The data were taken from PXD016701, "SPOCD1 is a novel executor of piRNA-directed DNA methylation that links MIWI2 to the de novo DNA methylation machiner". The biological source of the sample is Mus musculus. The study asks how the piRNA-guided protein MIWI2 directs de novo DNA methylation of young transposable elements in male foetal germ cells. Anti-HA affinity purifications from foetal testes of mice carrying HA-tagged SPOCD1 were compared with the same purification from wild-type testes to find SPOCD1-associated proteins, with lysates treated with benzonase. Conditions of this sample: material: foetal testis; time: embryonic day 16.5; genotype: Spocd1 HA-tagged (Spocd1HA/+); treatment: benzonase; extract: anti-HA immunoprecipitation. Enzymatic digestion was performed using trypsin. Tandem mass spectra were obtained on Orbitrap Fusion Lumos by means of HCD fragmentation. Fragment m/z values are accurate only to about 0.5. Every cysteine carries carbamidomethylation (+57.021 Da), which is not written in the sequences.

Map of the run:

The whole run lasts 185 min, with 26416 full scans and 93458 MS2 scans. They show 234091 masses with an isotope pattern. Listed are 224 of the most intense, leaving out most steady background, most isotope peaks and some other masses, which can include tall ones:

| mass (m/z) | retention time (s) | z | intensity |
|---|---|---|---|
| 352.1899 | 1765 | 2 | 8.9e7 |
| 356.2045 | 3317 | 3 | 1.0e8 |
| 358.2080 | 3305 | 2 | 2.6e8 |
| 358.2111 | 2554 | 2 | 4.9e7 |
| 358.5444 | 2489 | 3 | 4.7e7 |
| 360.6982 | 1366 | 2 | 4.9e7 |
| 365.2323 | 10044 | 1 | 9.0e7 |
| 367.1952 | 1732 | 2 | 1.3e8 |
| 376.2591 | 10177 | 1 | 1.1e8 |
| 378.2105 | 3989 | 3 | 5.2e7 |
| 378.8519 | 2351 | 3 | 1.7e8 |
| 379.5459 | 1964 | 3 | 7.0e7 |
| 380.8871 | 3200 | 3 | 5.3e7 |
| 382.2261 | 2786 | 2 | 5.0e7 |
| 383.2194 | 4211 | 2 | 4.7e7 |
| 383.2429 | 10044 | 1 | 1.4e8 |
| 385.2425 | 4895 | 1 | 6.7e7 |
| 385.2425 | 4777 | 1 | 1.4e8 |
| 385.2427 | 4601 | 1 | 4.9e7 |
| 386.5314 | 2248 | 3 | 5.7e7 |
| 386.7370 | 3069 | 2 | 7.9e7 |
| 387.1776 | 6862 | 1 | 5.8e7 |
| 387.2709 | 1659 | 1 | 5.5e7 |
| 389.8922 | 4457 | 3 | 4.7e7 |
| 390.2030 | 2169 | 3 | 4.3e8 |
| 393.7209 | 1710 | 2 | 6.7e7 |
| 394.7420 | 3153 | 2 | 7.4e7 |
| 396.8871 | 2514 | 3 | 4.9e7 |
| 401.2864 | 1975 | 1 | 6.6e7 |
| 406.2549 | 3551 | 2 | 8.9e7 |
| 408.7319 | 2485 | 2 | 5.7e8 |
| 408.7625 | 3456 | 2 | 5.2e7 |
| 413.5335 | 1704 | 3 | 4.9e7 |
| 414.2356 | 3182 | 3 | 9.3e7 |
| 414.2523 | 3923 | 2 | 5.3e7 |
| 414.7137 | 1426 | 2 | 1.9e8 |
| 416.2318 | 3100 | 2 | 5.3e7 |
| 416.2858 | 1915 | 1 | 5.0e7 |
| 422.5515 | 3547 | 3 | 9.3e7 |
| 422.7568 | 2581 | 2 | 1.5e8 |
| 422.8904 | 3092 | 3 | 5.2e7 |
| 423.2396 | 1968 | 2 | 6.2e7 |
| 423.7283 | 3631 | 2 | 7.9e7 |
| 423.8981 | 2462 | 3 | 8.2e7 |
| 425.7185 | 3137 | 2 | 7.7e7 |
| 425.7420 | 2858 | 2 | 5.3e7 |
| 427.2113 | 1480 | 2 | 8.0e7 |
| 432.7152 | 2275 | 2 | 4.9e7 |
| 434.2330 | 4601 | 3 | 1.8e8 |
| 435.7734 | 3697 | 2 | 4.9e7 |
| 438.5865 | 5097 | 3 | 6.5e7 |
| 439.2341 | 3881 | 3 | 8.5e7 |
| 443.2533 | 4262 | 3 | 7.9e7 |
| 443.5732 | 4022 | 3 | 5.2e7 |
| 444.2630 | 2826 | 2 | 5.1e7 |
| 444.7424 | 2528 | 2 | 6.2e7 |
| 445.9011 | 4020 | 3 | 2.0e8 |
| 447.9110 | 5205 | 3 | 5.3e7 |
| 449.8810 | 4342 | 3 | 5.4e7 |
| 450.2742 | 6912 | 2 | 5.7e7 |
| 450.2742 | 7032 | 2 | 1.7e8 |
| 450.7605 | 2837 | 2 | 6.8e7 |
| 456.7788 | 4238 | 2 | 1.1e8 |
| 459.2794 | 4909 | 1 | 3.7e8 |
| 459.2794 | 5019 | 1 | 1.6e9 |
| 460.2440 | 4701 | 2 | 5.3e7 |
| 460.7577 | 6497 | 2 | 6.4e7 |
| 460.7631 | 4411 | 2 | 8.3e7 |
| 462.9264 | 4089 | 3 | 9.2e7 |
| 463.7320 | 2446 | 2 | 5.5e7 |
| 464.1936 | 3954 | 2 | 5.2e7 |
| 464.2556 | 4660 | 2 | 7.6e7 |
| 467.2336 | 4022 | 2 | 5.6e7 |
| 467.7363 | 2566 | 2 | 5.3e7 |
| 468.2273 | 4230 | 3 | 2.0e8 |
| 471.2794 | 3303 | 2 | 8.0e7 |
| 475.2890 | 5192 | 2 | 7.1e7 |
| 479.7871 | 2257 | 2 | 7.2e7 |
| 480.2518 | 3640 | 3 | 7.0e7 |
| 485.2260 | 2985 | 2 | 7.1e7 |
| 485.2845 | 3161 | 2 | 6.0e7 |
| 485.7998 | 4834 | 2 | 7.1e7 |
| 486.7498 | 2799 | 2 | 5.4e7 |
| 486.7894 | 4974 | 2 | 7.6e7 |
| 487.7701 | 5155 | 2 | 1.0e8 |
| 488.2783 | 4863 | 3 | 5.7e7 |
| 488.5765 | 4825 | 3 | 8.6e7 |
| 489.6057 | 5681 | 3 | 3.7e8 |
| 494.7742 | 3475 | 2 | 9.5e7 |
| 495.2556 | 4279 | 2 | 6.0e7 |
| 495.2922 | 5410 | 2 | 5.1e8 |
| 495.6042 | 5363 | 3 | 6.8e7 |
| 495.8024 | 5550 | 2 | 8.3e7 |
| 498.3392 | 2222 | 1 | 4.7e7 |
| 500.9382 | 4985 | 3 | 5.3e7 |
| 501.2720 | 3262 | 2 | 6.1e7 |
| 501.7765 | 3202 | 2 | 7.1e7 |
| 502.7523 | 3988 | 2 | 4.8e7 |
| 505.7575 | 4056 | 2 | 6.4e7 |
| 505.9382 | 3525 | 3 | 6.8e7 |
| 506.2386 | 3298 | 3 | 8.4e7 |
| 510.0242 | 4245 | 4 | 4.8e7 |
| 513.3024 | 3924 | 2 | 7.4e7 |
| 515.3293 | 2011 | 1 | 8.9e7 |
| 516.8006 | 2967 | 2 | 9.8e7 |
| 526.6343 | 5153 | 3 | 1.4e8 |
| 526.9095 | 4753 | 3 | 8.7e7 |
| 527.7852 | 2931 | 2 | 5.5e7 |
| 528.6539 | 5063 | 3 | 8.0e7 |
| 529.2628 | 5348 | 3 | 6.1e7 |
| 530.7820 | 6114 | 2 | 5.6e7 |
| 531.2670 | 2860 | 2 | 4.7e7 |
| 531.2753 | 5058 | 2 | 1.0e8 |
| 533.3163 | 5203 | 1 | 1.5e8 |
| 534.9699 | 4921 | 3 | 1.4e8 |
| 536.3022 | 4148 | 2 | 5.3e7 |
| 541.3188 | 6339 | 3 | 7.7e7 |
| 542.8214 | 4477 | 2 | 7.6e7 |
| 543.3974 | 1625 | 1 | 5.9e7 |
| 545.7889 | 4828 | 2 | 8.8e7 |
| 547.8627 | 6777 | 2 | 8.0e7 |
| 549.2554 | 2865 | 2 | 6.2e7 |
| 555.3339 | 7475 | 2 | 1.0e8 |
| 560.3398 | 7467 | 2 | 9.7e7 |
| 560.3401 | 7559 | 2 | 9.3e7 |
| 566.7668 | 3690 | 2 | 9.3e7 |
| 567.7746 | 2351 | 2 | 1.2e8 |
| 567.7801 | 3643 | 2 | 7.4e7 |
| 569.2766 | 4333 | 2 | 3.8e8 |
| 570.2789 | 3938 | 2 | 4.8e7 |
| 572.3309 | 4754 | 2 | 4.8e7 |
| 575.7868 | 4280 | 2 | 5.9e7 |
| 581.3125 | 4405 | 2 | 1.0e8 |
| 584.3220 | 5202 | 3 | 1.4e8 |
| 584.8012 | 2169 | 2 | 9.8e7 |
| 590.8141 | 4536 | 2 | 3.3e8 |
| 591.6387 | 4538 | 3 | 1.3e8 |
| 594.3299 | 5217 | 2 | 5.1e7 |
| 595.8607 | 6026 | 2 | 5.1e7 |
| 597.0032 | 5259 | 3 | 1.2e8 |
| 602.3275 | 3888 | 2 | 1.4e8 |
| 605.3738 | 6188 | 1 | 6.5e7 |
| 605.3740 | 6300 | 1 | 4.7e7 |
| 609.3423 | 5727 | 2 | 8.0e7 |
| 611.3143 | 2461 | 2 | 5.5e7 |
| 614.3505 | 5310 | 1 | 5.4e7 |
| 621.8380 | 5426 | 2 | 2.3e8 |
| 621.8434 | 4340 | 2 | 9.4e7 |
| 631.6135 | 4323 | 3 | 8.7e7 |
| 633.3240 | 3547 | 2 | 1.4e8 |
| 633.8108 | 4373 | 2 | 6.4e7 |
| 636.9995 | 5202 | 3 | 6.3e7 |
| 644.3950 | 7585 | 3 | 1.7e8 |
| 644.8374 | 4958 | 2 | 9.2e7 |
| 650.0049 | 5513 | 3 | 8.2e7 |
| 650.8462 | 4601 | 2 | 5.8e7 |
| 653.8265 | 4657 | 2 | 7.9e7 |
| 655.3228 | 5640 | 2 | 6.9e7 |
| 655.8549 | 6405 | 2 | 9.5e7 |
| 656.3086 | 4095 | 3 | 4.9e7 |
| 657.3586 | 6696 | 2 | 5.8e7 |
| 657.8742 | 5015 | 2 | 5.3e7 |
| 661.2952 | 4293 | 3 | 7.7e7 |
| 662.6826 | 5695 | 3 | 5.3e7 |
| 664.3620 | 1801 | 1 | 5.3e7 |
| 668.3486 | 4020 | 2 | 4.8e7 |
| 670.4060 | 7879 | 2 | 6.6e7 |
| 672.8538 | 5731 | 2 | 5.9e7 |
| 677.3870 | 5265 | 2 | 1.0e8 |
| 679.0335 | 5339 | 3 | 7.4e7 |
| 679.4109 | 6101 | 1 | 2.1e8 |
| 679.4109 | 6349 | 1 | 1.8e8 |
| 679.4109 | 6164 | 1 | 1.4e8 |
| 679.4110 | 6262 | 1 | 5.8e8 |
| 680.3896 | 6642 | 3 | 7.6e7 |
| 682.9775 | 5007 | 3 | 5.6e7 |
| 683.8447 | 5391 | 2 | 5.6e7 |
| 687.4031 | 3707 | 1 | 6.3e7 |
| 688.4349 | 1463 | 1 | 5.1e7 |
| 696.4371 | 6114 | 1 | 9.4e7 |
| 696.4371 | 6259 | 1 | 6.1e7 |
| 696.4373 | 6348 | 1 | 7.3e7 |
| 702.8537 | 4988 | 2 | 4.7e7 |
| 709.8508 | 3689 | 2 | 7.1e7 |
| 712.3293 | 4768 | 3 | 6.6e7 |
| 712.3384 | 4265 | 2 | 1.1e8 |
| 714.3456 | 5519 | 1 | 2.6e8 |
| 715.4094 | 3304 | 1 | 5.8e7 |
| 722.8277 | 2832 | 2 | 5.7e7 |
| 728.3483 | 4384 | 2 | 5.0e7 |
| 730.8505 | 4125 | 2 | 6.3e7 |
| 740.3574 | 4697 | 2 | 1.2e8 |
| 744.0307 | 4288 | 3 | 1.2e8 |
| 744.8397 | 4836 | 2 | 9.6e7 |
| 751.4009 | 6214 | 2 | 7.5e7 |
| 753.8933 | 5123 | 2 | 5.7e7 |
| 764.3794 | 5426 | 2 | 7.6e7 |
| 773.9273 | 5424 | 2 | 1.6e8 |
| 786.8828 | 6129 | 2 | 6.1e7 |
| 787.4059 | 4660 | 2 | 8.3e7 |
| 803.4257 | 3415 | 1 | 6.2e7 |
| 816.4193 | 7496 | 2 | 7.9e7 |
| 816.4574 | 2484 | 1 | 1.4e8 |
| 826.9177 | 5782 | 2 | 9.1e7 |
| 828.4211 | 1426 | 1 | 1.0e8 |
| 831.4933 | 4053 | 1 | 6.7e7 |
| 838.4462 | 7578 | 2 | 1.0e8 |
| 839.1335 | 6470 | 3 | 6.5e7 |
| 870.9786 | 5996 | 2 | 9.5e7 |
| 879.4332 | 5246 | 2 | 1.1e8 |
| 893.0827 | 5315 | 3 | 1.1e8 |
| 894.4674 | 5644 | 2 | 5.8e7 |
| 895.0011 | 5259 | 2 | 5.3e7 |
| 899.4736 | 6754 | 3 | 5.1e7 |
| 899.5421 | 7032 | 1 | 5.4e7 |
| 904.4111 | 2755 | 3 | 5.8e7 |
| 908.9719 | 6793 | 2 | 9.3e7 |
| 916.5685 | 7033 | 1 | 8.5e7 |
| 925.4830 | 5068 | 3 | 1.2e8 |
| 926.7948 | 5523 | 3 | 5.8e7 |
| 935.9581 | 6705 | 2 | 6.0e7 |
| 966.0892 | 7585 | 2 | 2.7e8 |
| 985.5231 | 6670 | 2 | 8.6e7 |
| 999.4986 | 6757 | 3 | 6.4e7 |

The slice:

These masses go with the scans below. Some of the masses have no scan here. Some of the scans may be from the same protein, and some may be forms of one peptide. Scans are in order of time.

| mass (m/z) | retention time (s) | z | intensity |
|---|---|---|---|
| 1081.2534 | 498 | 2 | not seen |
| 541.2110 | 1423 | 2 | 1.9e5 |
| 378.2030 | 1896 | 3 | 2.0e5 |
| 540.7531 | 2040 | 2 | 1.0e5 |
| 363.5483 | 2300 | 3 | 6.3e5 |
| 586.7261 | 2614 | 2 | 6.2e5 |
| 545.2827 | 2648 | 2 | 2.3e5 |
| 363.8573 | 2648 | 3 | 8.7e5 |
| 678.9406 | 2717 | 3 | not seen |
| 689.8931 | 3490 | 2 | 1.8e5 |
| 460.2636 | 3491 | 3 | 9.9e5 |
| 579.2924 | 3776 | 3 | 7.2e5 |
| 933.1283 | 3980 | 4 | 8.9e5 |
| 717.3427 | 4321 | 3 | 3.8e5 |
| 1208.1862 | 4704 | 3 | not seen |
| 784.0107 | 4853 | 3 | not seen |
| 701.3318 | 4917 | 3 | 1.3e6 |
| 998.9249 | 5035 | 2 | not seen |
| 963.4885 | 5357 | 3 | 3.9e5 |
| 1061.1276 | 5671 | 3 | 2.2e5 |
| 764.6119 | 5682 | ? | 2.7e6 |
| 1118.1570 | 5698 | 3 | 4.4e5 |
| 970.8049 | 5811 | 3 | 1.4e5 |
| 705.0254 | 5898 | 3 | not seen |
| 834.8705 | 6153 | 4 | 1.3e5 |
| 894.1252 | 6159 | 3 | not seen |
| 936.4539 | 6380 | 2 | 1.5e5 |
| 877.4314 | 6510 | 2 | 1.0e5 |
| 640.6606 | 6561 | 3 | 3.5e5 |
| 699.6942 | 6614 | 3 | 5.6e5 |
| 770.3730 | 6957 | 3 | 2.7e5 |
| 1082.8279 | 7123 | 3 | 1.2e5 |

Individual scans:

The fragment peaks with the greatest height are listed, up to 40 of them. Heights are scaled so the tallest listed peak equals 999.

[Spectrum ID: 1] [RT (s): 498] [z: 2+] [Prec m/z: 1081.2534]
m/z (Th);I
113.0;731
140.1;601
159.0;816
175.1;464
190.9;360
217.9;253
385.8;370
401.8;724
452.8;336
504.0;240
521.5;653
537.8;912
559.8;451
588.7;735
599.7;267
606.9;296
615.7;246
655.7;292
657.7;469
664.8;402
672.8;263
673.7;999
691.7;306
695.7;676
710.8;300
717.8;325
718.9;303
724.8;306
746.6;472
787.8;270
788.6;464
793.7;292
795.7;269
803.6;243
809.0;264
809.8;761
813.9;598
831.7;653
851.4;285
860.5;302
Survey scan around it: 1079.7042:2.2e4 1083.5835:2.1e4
Assignment: no peptide assigned

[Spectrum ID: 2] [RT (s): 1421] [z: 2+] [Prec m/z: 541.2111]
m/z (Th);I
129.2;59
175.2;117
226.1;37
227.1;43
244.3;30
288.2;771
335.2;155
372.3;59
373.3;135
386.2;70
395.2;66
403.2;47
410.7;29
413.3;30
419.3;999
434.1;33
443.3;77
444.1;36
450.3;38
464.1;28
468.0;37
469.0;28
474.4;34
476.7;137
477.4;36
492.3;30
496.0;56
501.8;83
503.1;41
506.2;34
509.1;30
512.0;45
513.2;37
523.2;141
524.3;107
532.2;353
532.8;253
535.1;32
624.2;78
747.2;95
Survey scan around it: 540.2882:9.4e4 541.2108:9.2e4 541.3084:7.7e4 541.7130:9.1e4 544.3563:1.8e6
Assignment: EDGRCECR
Posterior probability: 99%
From: a variant or close relative of Laminin subunit gamma-1 (Lamc1, P02468)
What each peak is:
175.2  y1
227.1  b2-H2O
335.2  y2
419.3  y6++
464.1  y3
476.7  y7++
532.2  parent-H2O++
624.2  y4
747.2  b6

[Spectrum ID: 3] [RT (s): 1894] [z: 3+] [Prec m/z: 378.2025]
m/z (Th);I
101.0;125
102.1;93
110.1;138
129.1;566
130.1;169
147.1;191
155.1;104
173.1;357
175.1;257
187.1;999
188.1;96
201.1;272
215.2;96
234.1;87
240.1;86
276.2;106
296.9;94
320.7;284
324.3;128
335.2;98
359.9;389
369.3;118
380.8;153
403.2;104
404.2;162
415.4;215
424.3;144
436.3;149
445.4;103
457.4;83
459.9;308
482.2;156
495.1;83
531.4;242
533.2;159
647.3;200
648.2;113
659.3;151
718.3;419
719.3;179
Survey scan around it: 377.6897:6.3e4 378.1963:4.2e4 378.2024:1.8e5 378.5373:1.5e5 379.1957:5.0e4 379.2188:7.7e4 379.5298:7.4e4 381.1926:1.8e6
Assignment: TIAEANEKTR
Posterior probability: 99%
From: Laminin subunit gamma-1 (Lamc1, P02468)
What each peak is:
175.1  y1
187.1  a2
215.2  b2
276.2  y2
324.3  y5++
359.9  y6++
404.2  y3
424.3  y7++
459.9  y8++
533.2  y4
647.3  y5
718.3  y6
719.3  y6 isotope

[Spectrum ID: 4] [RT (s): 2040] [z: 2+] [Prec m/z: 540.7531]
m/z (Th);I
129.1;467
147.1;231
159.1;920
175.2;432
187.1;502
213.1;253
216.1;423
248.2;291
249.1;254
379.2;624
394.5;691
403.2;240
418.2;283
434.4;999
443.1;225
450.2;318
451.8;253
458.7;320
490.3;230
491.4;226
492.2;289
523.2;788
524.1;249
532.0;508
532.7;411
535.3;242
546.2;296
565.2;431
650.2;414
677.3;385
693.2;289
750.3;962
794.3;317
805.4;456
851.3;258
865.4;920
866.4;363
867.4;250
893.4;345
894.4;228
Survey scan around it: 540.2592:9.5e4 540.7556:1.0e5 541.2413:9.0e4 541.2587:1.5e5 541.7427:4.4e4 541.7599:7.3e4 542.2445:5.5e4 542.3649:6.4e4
Assignment: TNSQCLETK
Posterior probability: 90%
From: Zinc finger and SCAN domain-containing protein 26 (Zscan26, Q5RJ54)
What each peak is:
129.1  y1-H2O
147.1  y1
216.1  b2
248.2  y2
403.2  a4
490.3  y4
532.0  parent-H2O++
650.2  y5
865.4  y7
866.4  y7 isotope

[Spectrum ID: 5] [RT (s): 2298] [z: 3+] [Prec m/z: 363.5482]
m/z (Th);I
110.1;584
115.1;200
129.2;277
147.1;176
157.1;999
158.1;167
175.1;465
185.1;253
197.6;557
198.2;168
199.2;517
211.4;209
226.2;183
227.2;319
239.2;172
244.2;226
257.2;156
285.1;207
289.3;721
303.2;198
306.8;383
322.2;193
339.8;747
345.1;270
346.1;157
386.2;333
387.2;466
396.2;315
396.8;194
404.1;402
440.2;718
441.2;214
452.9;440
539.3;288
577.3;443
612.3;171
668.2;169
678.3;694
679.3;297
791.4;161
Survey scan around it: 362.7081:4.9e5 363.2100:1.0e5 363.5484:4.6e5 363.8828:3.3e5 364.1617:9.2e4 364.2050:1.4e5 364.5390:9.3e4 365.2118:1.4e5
Assignment: ALLLTHHQR
Posterior probability: 99%
From: Zinc finger and SCAN domain-containing protein 26 (Zscan26, Q5RJ54)
What each peak is:
110.1  immonium H
157.1  a2 or y1-H2O
175.1  y1
185.1  b2
285.1  y2-H2O
289.3  y4++
303.2  y2
339.8  y5++
396.2  y6++
440.2  y3
441.2  y3 isotope
452.9  y7++
577.3  y4
678.3  y5
679.3  y5 isotope
791.4  y6

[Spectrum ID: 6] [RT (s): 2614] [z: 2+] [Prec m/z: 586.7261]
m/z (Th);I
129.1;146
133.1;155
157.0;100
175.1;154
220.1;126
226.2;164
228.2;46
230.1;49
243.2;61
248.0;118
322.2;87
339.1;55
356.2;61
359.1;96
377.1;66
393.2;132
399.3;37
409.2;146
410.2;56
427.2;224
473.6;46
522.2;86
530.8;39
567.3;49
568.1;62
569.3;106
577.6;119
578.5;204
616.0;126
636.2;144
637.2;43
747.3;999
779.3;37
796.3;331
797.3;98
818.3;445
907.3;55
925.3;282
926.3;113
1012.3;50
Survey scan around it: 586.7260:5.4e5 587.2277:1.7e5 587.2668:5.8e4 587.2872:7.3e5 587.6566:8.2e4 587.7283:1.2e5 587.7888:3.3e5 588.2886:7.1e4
Assignment: CSECNEAFR
Posterior probability: 99%
From: Zinc finger and SCAN domain-containing protein 26 (Zscan26, Q5RJ54)
What each peak is:
133.1  a1
157.0  y1-H2O
175.1  y1
220.1  a2
230.1  b2-H2O
248.0  b2
322.2  y2
359.1  b3-H2O
377.1  b3
393.2  y3
522.2  y4
577.6  parent-H2O++
578.5  parent-NH3++
636.2  y5
637.2  y5 isotope
779.3  y6-NH3
796.3  y6
797.3  y6 isotope
907.3  y7-H2O
925.3  y7
926.3  y7 isotope
1012.3  y8

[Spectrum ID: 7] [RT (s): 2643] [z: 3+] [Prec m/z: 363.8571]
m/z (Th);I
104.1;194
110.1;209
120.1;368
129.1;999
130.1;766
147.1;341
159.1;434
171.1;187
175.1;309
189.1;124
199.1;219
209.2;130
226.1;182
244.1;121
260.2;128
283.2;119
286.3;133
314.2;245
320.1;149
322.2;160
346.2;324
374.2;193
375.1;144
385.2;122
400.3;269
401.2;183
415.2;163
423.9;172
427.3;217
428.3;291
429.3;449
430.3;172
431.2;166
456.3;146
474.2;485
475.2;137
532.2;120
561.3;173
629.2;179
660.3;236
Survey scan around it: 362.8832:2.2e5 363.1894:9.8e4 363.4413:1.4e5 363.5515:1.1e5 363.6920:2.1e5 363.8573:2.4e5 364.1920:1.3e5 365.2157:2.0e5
Assignment: VWDVESGGLK
Posterior probability: 99%
From: Ribosome biogenesis protein WDR12 (Wdr12, Q9JJA4)
What each peak is:
129.1  y1-H2O
147.1  y1
159.1  immonium W
260.2  y2
286.3  b2
374.2  y4
629.2  b5

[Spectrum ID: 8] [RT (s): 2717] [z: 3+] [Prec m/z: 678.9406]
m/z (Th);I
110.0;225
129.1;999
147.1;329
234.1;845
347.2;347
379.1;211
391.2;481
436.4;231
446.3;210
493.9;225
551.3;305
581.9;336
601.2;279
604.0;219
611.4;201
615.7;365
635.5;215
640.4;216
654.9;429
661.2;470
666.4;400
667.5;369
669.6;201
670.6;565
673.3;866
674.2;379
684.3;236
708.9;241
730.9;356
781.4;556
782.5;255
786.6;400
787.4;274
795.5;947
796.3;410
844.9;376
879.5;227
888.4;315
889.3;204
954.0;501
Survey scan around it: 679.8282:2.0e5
Assignment: KMEDDHDDDDDEEVISK
Posterior probability: 99%
From: General transcription factor 3C polypeptide 1 (Gtf3c1, Q8K284)
What each peak is:
110.0  immonium H
129.1  y1-H2O
147.1  y1
234.1  y2
347.2  y3
379.1  b6++
436.4  b7++
446.3  y4
493.9  b8++
551.3  b9++
601.2  b5-H2O
640.4  y11++
666.4  b11++
673.3  parent-H2O+++
708.9  y12++
730.9  b12++
795.5  b13++
844.9  b14++
879.5  y15-H2O++
888.4  y15++
954.0  y16++

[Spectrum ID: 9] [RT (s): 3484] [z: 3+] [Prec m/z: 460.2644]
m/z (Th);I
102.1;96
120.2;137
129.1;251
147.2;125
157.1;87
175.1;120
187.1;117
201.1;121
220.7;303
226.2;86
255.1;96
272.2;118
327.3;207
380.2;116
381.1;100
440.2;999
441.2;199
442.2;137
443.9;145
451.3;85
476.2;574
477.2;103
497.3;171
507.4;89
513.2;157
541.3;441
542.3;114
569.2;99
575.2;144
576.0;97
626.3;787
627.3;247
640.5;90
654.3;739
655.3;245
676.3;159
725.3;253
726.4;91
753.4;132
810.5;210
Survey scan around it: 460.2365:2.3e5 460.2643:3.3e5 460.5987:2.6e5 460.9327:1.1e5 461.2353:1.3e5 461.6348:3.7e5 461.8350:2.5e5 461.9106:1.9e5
Assignment: SRPTVLVGEPAPR
Posterior probability: 99%
From: Zinc finger and SCAN domain-containing protein 26 (Zscan26, Q5RJ54)
What each peak is:
157.1  y1-H2O
175.1  y1
220.7  y4++
226.2  b2-H2O
255.1  y2-NH3
272.2  y2
440.2  y4
441.2  y4 isotope
541.3  b5
542.3  b5 isotope
569.2  y5
626.3  y6
627.3  y6 isotope
654.3  b6
655.3  b6 isotope
725.3  y7
726.4  y7 isotope
753.4  b7
810.5  b8

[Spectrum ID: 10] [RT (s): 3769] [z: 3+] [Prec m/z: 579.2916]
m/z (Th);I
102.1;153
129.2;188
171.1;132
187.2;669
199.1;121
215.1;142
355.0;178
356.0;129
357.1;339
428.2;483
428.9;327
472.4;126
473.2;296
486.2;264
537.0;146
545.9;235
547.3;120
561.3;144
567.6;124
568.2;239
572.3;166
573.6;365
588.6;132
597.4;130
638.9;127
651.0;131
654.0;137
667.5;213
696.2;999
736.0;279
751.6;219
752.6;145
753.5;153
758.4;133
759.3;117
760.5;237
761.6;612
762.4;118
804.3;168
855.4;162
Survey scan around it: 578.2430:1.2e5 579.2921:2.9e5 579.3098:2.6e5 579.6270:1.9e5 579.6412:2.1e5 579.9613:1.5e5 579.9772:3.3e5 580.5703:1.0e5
Assignment: ESEGGWFIDKTPGGKK
Posterior probability: 99%
From: Nuclear valosin-containing protein-like (Nvl, Q9DBY8)
What each peak is:
102.1  a1
129.2  y1-H2O
199.1  b2-H2O
472.4  y9++
486.2  y5
545.9  y10++
573.6  parent-H2O+++
638.9  y11++
667.5  y12++
696.2  y13++
760.5  y14++
804.3  y15++

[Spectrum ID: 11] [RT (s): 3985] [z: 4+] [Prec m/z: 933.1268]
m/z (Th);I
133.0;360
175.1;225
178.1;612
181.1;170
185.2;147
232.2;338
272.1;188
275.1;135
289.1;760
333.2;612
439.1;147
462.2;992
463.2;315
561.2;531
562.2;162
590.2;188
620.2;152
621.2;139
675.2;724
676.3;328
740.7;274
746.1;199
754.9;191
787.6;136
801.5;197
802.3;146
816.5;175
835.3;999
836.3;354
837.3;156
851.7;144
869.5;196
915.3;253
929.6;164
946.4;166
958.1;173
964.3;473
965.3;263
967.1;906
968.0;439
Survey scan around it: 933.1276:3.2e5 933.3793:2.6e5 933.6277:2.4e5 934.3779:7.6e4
Assignment: CQPGFHSLTEAGCRPCSCDPSGSTDECNVETGR at M+1
Posterior probability: 90%
From: a variant or close relative of Laminin subunit gamma-1 (Lamc1, P02468)
What each peak is:
133.0  a1
175.1  y1
232.2  y2
272.1  b2-NH3
289.1  b2
333.2  y3
462.2  y4
463.2  y4 isotope
561.2  y5
562.2  y5 isotope
590.2  b5
675.2  y6
676.3  y6 isotope
754.9  y14++
801.5  b14++
835.3  y7
836.3  y7 isotope
946.4  y8-H2O
964.3  y8
965.3  y8 isotope

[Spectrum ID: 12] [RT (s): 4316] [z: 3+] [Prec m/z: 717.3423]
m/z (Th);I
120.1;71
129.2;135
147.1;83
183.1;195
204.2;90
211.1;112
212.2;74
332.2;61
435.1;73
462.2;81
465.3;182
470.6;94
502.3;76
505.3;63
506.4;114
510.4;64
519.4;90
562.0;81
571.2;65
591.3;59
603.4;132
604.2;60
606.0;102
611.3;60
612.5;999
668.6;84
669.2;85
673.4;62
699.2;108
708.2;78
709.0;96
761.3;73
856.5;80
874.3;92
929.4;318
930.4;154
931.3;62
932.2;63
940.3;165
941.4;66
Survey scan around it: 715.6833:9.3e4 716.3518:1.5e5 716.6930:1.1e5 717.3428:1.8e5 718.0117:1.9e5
Assignment: CKEGFFGNPLAPNPADKCK
Posterior probability: 90%
From: Laminin subunit gamma-1 (Lamc1, P02468)
What each peak is:
120.1  immonium F
129.2  y1-H2O
147.1  y1
435.1  y3
465.3  y8++
470.6  b8++
519.4  b9++
606.0  y11++
611.3  b11++
929.4  y8
930.4  y8 isotope
940.3  b8
941.4  b8 isotope

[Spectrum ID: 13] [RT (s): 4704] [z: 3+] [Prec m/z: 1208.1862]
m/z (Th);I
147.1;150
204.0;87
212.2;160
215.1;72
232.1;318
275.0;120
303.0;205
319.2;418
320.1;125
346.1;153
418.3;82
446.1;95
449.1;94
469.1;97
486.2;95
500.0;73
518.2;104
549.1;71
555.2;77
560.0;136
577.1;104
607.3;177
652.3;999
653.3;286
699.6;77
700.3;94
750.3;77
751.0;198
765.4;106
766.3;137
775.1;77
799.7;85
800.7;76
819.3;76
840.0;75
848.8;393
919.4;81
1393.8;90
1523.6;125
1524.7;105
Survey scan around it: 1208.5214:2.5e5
Assignment: ACACNPYGTVQQQSSCN[+0.9840]PVTGQCQCLPHVSGR
Posterior probability: 25%
Runners-up: ACACNPYGTVQQQSSCNPVTGQ[+0.9840]CQCLPHVSGR, 20%; ACACNPYGTVQQQSSCNPVTGQCQCLPHVSGR at M+1, 20%; ACACNPYGTVQQQSSCNPVTGQCQ[+0.9840]CLPHVSGR, 5%
From: Laminin subunit gamma-1 (Lamc1, P02468), if the peptide is right
What each peak is for the leading candidate:
204.0  a2
215.1  y2-NH3
232.1  y2 or b2
275.0  a3
303.0  b3
319.2  y3
418.3  y4
446.1  b4-NH3
549.1  a5
555.2  y5
560.0  b5-NH3
577.1  b5
607.3  y10++
652.3  y6
653.3  y6 isotope
750.3  y13++
765.4  y7
799.7  y14++
819.3  b7-H2O
848.8  y15++
1393.8  y25++
1523.6  y27++

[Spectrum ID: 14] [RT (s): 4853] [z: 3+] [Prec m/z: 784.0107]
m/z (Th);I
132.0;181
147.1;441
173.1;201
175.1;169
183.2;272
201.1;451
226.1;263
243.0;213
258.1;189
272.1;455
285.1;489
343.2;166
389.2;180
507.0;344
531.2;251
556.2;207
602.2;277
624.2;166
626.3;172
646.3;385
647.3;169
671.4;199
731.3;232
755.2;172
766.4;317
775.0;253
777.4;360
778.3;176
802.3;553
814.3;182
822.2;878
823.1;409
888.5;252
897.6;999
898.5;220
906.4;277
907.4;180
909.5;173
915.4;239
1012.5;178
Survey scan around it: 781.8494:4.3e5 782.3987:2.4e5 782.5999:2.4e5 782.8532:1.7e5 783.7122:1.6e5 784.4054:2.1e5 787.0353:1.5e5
Assignment: NGLVEGTEQQEEEEMDEQVR at M+1
Posterior probability: 90%
From: N-alpha-acetyltransferase 30 (Naa30, Q8CES0)
What each peak is:
175.1  y1
285.1  b3
389.2  y6++
531.2  y4
646.3  y5
671.4  b7
766.4  y12-H2O++
777.4  y6
778.3  y6 isotope
906.4  y7
907.4  y7 isotope

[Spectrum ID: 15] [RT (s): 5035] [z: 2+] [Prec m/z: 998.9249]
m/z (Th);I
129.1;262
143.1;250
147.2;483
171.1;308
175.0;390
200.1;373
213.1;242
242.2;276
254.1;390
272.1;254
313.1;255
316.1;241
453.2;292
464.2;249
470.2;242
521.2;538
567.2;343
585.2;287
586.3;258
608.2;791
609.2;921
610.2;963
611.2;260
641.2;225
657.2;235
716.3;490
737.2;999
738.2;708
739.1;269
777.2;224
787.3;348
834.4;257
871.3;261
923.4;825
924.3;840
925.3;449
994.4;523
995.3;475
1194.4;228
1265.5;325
Assignment: GLTESNMAQAAWESGCER
Posterior probability: 99%
From: General transcription factor 3C polypeptide 1 (Gtf3c1, Q8K284)
What each peak is:
143.1  a2
171.1  b2
175.0  y1
254.1  b3-H2O
272.1  b3
464.2  y3
470.2  b5-H2O
521.2  y4
585.2  b6-NH3
608.2  y5
716.3  b7-NH3
737.2  y6
787.3  b8-NH3
923.4  y7
994.4  y8

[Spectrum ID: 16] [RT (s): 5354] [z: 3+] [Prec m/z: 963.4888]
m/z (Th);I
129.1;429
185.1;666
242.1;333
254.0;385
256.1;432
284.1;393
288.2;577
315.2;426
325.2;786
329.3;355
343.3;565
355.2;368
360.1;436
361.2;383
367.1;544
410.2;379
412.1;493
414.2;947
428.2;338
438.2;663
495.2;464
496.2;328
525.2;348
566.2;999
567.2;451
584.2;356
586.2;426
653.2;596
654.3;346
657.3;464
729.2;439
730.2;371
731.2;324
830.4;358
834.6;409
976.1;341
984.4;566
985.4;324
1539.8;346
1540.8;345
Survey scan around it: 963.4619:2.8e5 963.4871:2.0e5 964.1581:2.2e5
Assignment: LAASLQISPGPWKPSGGQEPTEAGDAAPR
Posterior probability: 90%
From: Adenosine deaminase domain-containing protein 2 (Adad2, Q9D5P4)
What each peak is:
185.1  b2
254.0  y2-H2O
256.1  b3
325.2  y3-H2O or b4-H2O
329.3  y7++
343.3  y3 or b4
414.2  y4
438.2  b5-H2O
584.2  b6
586.2  y6
657.3  y7
834.6  y17++
976.1  y19++
984.4  y10
985.4  y10 isotope
1539.8  y16
1540.8  y16 isotope

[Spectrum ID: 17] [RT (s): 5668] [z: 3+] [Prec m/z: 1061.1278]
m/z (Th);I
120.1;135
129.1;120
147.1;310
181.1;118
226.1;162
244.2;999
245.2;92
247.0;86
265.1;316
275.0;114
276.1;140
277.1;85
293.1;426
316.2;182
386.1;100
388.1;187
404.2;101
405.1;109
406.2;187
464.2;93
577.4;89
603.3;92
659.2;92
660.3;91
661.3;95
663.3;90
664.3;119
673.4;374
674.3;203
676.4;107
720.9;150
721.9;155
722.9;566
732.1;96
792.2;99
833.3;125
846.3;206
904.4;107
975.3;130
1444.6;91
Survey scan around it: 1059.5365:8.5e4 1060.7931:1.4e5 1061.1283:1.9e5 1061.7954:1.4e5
Assignment: EYLFQEQYLCKDSMPTATEGDDEADPK at M+1
Posterior probability: 90%
From: Selenocysteine-specific elongation factor (Eefsec, Q9JHW4)
What each peak is:
120.1  immonium F
129.1  y1-H2O
147.1  y1
226.1  y2-H2O
244.2  y2
265.1  a2
275.0  b2-H2O
276.1  b2-NH3
293.1  b2
388.1  b3-H2O
406.2  b3
603.3  y17+++
663.3  b5-H2O
664.3  b5-NH3 or y13-H2O++
673.4  y13++
792.2  b6-H2O
846.3  y8
904.4  y17++
975.3  y9
1444.6  y25++

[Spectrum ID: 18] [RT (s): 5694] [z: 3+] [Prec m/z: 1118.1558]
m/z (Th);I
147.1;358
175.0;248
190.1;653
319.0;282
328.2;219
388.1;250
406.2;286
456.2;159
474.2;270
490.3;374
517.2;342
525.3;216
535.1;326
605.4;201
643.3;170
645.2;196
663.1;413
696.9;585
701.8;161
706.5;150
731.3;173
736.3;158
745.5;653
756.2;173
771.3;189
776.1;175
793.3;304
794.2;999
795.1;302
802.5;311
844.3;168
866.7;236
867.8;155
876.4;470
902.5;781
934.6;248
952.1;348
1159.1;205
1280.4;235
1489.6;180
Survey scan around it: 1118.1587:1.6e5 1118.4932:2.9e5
Assignment: [+42.0106]-M[+15.9949]ESEQMLEGQTQVAENPHSEYGLTDSVER
Posterior probability: 99%
From: Protein dpy-30 homolog (Dpy30, Q99LT0)
What each peak is:
175.0  y1
190.1  b1
319.0  b2
388.1  b3-H2O
406.2  b3
490.3  y4
517.2  b4-H2O
535.1  b4
605.4  y5
645.2  b5-H2O
663.1  b5
696.9  y12++
745.5  y13++
793.3  y14-H2O++
794.2  b6
795.1  b6 isotope
802.5  y14++
866.7  y15++ or b15-H2O++
876.4  y8
902.5  y16++
952.1  y17++
1159.1  y21++
1280.4  y23++
1489.6  y13

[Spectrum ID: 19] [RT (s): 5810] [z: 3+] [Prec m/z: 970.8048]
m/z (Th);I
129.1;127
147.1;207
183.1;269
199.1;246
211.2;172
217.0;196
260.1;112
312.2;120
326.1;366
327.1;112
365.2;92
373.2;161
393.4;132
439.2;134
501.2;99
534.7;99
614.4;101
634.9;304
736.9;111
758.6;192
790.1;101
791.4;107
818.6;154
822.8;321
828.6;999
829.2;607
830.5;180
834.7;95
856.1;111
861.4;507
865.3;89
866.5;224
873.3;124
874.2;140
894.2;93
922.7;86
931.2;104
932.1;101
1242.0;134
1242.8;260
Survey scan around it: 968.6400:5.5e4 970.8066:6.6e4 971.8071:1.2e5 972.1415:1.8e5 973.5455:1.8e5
Assignment: ESLPLDLS[+79.9663]DDQSNSKKQDSEIQILK
Posterior probability: 60%
Runners-up: ESLPLDLSDDQSNS[+79.9663]KKQDSEIQILK, 10%; ESLPLDLSDDQS[+79.9663]NSKKQDSEIQILK, 10%
Localization is not certain.
From: Nuclear valosin-containing protein-like (Nvl, Q9DBY8), if the peptide is right
What each peak is for the leading candidate:
129.1  y1-H2O
147.1  y1
199.1  b2-H2O
217.0  b2
260.1  y2
312.2  b3-H2O
373.2  y3
501.2  y4
614.4  y5
791.4  b14++ or y20+++
829.2  y21+++
830.5  y7
861.4  y22+++
873.3  y15++
931.2  y16++
1242.8  y21++

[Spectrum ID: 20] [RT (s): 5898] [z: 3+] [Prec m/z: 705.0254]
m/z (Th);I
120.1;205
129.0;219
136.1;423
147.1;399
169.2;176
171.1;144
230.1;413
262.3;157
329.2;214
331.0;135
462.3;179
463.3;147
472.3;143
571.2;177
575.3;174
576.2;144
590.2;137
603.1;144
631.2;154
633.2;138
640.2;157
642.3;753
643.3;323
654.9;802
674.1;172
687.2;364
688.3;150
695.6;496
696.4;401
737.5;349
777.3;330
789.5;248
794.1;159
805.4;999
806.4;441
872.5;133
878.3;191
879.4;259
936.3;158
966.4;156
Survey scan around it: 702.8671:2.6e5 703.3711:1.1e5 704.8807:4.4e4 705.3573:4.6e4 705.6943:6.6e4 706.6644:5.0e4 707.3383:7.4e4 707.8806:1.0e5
Assignment: VRTDVAYPAGFM[+15.9949]DVISIDK
Posterior probability: 99%
From: a variant or close relative of Small ribosomal subunit protein eS4 (Rps4x, P62702)
What each peak is:
120.1  immonium F
129.0  y1-H2O or b2++
136.1  immonium Y
147.1  y1
329.2  a3
462.3  y4
472.3  b4
571.2  b5 or y10++
575.3  y5
642.3  b6
643.3  b6 isotope
654.9  y12++
777.3  a7
789.5  y7
805.4  b7
806.4  b7 isotope
879.4  y16++
936.3  y8

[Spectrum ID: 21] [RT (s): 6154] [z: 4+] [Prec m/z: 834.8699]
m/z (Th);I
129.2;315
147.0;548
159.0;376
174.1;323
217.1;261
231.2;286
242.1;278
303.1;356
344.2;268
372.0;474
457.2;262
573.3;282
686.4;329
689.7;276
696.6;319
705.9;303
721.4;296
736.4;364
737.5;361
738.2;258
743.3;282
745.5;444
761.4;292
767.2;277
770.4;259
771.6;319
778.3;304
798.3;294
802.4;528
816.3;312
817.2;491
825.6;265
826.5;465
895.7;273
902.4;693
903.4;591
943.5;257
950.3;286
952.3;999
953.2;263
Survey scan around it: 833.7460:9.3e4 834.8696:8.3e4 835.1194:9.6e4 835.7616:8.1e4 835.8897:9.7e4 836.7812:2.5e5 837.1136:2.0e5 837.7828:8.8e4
Relative to scan 18, this peptide measures about 16.00 Da lighter. Shared peaks include that scan's y13++, y14++, y16++ and y17++. Moved by the same mass: scan 18's b1 to 174.1, b2 to 303.1, b6 to 778.3.
Assignment: [+42.0106]-MESEQMLEGQTQVAENPHSEYGLTDSVER
Posterior probability: 90%
From: Protein dpy-30 homolog (Dpy30, Q99LT0)
What each peak is:
174.1  b1
303.1  b2
745.5  y13++
778.3  b6
802.4  y14++
816.3  y22+++
902.4  y16++
952.3  y17++

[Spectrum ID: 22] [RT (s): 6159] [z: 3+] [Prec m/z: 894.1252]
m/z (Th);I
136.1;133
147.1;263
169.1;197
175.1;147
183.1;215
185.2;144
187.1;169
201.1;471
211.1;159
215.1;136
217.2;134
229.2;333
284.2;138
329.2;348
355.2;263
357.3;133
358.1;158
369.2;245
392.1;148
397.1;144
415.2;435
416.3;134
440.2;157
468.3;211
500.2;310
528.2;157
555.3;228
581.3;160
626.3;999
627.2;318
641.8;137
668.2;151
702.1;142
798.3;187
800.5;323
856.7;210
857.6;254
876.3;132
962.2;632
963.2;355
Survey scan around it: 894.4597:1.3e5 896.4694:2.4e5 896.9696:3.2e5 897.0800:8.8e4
Assignment: DLEGLASAPIITGSQADGGKGDPLSPGR at M+1
Posterior probability: 90%
From: Mediator of DNA damage checkpoint protein 1 (Mdc1, Q5PSV9)
What each peak is:
175.1  y1
201.1  a2
211.1  b2-H2O
215.1  y2-NH3
229.2  b2
329.2  y3
358.1  b3
397.1  b4-H2O
415.2  b4
500.2  y16+++ or a5
528.2  b5
581.3  b6-H2O
626.3  y6
627.2  y6 isotope
641.8  y20+++
798.3  y8
800.5  y17++
962.2  y20++

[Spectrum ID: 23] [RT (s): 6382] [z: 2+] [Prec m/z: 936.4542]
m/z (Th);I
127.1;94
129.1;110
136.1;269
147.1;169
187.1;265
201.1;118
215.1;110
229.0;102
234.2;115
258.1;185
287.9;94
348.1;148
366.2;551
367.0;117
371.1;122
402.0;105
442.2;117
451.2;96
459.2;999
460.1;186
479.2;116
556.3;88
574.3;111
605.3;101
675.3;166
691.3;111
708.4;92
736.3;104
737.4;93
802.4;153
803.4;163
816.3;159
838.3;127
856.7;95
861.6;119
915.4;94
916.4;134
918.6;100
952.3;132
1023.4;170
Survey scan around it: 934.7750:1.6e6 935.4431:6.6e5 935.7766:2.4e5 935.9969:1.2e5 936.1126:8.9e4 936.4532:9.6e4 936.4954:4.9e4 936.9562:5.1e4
Assignment: YSDISGLLANYTDPQSK
Posterior probability: 99%
From: INO80 complex subunit C (Ino80c, Q8BHA0)
What each peak is:
129.1  y1-H2O
147.1  y1
234.2  y2
348.1  b3-H2O
366.2  b3
367.0  b3 isotope
442.2  y4-NH3
451.2  a4
459.2  y4
460.1  y4 isotope
479.2  b4
556.3  y5-H2O
574.3  y5
605.3  b6-H2O
675.3  y6
708.4  a7
736.3  b7
838.3  y7
952.3  y8
1023.4  y9

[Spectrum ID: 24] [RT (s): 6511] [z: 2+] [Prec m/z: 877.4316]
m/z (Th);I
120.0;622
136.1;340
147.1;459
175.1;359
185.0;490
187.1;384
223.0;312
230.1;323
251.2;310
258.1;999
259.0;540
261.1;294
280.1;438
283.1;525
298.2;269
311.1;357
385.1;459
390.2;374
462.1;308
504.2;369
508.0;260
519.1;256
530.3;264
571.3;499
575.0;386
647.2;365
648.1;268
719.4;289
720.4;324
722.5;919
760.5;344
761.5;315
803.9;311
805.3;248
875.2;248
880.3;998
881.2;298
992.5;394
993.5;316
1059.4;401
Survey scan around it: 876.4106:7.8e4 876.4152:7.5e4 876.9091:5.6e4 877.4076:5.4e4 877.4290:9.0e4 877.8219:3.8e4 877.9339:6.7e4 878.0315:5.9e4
Assignment: FYPSISPSDIAQLCR
Posterior probability: 99%
From: BLOC-2 complex member HPS5 (Hps5, P59438)
What each peak is:
136.1  immonium Y
175.1  y1
283.1  a2
311.1  b2
390.2  b3-H2O
530.3  y9++
647.2  y5
722.5  y13++
760.5  y6
803.9  y14++
875.2  y7
1059.4  y9

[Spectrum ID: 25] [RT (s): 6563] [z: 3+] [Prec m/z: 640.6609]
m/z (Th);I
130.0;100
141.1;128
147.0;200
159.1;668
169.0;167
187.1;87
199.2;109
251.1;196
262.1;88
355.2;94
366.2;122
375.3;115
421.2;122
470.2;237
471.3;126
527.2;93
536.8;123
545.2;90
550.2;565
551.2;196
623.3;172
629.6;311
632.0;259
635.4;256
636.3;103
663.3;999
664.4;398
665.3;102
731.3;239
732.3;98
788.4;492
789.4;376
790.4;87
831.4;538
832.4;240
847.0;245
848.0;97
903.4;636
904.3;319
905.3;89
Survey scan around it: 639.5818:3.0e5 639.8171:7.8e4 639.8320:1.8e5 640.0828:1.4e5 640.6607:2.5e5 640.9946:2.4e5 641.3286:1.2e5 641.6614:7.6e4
Assignment: HLGLEIPAWDGPCVLDK
Posterior probability: 99%
From: NAD-dependent protein deacylase sirtuin-6 (Sirt6, P59941)
What each peak is:
130.0  y1-NH3
147.0  y1
159.1  immonium W
251.1  b2
262.1  y2
366.2  y6++
375.3  y3
421.2  b4
545.2  y9++
550.2  b5
551.2  b5 isotope
629.6  y11++
663.3  b6
664.4  b6 isotope
731.3  y6
732.3  y6 isotope
788.4  y7
831.4  b8
832.4  b8 isotope
903.4  y8
904.3  y8 isotope

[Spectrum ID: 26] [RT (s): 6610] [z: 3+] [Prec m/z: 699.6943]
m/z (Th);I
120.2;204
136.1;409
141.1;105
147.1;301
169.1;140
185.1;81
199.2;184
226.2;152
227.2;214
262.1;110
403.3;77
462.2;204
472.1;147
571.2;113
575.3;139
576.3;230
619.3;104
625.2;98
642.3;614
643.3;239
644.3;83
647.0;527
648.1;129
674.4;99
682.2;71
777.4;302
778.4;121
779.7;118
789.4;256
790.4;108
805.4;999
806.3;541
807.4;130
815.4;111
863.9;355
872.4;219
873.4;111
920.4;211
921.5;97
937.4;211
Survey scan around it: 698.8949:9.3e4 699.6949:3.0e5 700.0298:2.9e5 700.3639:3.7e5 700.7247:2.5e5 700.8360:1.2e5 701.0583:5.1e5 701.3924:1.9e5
Relative to scan 20, this peptide measures about 15.99 Da lighter. Shared peaks include scan 20's b4, b6, b7, y1, y4, y5 and y7. Moved by the same mass, divided by the ion's charge: that scan's y8 to 920.4, y12++ to 647.0.
Assignment: VRTDVAYPAGFMDVISIDK
Posterior probability: 99%
From: a variant or close relative of Small ribosomal subunit protein eS4 (Rps4x, P62702)
What each peak is:
120.2  immonium F
136.1  immonium Y
147.1  y1
262.1  y2
403.3  b7++
462.2  y4
472.1  b4
571.2  b5
575.3  y5
625.2  b6-NH3
642.3  b6
643.3  b6 isotope
647.0  y12++
674.4  y6
777.4  a7
789.4  y7
790.4  y7 isotope
805.4  b7
806.3  b7 isotope
920.4  y8

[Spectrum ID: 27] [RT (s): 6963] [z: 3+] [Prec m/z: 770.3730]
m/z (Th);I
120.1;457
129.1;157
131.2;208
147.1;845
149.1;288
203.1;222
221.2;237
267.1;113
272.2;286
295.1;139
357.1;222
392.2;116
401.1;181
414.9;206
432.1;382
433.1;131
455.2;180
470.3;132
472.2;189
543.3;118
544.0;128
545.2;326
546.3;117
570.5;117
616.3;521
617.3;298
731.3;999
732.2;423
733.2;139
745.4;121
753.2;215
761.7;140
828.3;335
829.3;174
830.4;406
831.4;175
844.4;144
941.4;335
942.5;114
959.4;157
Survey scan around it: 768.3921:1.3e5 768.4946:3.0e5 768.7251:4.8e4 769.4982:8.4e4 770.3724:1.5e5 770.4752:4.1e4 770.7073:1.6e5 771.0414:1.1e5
Assignment: AKNSAPCVIFFDEVDALCPR
Posterior probability: 99%
From: Nuclear valosin-containing protein-like (Nvl, Q9DBY8)
What each peak is:
120.1  immonium F
272.2  y2
401.1  b4
414.9  b8++
432.1  y3
433.1  y3 isotope
455.2  b5-NH3
472.2  b5
545.2  y4
546.3  y4 isotope
616.3  y5
731.3  y6
732.2  y6 isotope
828.3  b8
829.3  b8 isotope
830.4  y7
831.4  y7 isotope
941.4  b9
942.5  b9 isotope
959.4  y8

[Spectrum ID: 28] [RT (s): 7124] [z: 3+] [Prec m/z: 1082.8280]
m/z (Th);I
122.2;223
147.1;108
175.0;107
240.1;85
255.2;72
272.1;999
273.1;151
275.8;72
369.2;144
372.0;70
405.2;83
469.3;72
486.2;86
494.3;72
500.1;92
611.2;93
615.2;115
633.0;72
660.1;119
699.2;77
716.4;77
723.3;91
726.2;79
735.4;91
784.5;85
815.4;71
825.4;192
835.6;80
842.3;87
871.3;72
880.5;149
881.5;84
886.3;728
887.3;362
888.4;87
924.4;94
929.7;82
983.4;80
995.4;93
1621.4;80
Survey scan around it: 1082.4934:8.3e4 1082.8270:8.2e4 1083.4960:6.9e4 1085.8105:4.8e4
Assignment: QENQENVGVSGLEQLGCEFQLPEGSEDPR at M+1
Posterior probability: 90%
From: General transcription factor 3C polypeptide 1 (Gtf3c1, Q8K284)
What each peak is:
175.0  y1
240.1  b2-H2O
255.2  y2-NH3
272.1  y2
369.2  y3-H2O
372.0  b3
500.1  b4
611.2  b5-H2O
660.1  y6
726.2  b6-NH3
842.3  b7
871.3  a8
886.3  y8
887.3  y8 isotope

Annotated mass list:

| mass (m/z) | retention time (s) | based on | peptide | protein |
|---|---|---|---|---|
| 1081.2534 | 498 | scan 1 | unassigned | - |
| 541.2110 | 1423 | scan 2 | EDGRCECR | a variant or close relative of Lamc1 |
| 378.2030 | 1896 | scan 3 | TIAEANEKTR | Lamc1 |
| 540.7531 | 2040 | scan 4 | TNSQCLETK | Zscan26 |
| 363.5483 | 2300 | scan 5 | ALLLTHHQR | Zscan26 |
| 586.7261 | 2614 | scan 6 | CSECNEAFR | Zscan26 |
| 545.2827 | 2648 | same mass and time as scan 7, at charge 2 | VWDVESGGLK | Wdr12 |
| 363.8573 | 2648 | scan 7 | VWDVESGGLK | Wdr12 |
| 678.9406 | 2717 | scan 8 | KMEDDHDDDDDEEVISK | Gtf3c1 |
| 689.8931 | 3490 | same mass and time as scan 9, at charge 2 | SRPTVLVGEPAPR | Zscan26 |
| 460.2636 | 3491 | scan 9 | SRPTVLVGEPAPR | Zscan26 |
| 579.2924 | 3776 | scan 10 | ESEGGWFIDKTPGGKK | Nvl |
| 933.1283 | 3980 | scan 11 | CQPGFHSLTEAGCRPCSCDPSGSTDECNVETGR at M+1 | a variant or close relative of Lamc1 |
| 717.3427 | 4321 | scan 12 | CKEGFFGNPLAPNPADKCK | Lamc1 |
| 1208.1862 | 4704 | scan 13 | ACACNPYGTVQQQSSCN[+0.9840]PVTGQCQCLPHVSGR (only a guess) | Lamc1, if the peptide is right |
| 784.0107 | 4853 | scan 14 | NGLVEGTEQQEEEEMDEQVR at M+1 | Naa30 |
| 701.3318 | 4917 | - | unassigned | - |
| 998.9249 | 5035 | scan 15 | GLTESNMAQAAWESGCER | Gtf3c1 |
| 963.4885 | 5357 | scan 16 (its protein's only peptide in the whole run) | LAASLQISPGPWKPSGGQEPTEAGDAAPR | Adad2 (rests on one peptide) |
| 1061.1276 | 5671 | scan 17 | EYLFQEQYLCKDSMPTATEGDDEADPK at M+1 | Eefsec |
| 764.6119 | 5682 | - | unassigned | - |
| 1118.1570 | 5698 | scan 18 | [+42.0106]-M[+15.9949]ESEQMLEGQTQVAENPHSEYGLTDSVER | Dpy30 |
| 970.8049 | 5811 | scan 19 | ESLPLDLS[+79.9663]DDQSNSKKQDSEIQILK (uncertain) | Nvl, if the peptide is right |
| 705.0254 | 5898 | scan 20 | VRTDVAYPAGFM[+15.9949]DVISIDK | a variant or close relative of Rps4x |
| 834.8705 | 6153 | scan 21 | [+42.0106]-MESEQMLEGQTQVAENPHSEYGLTDSVER | Dpy30 |
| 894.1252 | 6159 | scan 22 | DLEGLASAPIITGSQADGGKGDPLSPGR at M+1 | Mdc1 |
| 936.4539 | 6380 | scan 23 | YSDISGLLANYTDPQSK | Ino80c |
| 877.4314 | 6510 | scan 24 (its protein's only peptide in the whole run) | FYPSISPSDIAQLCR | Hps5 (rests on one peptide) |
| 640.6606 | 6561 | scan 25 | HLGLEIPAWDGPCVLDK | Sirt6 |
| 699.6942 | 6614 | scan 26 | VRTDVAYPAGFMDVISIDK | a variant or close relative of Rps4x |
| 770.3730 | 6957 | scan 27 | AKNSAPCVIFFDEVDALCPR | Nvl |
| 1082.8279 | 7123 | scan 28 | QENQENVGVSGLEQLGCEFQLPEGSEDPR at M+1 | Gtf3c1 |

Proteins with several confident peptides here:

- Scans 2, 3, 11 and 12: 4 peptides of Laminin subunit gamma-1 (Lamc1, P02468) or of its close relatives. Scan 13 may belong here too.
- Scans 4, 5, 6 and 9: 4 peptides of Zinc finger and SCAN domain-containing protein 26 (Zscan26, Q5RJ54). These scans cover residues 137-149, 218-226, 366-374 and 440-448 of its 466 residues.
- Scans 8, 15 and 28: 3 peptides of General transcription factor 3C polypeptide 1 (Gtf3c1, Q8K284). These scans cover residues 342-358 and 1920-1966 of its 2101 residues.
- Scans 10 and 27: 2 peptides of Nuclear valosin-containing protein-like (Nvl, Q9DBY8). These scans cover residues 167-182 and 669-688 of its 855 residues. Scan 19 may belong here too.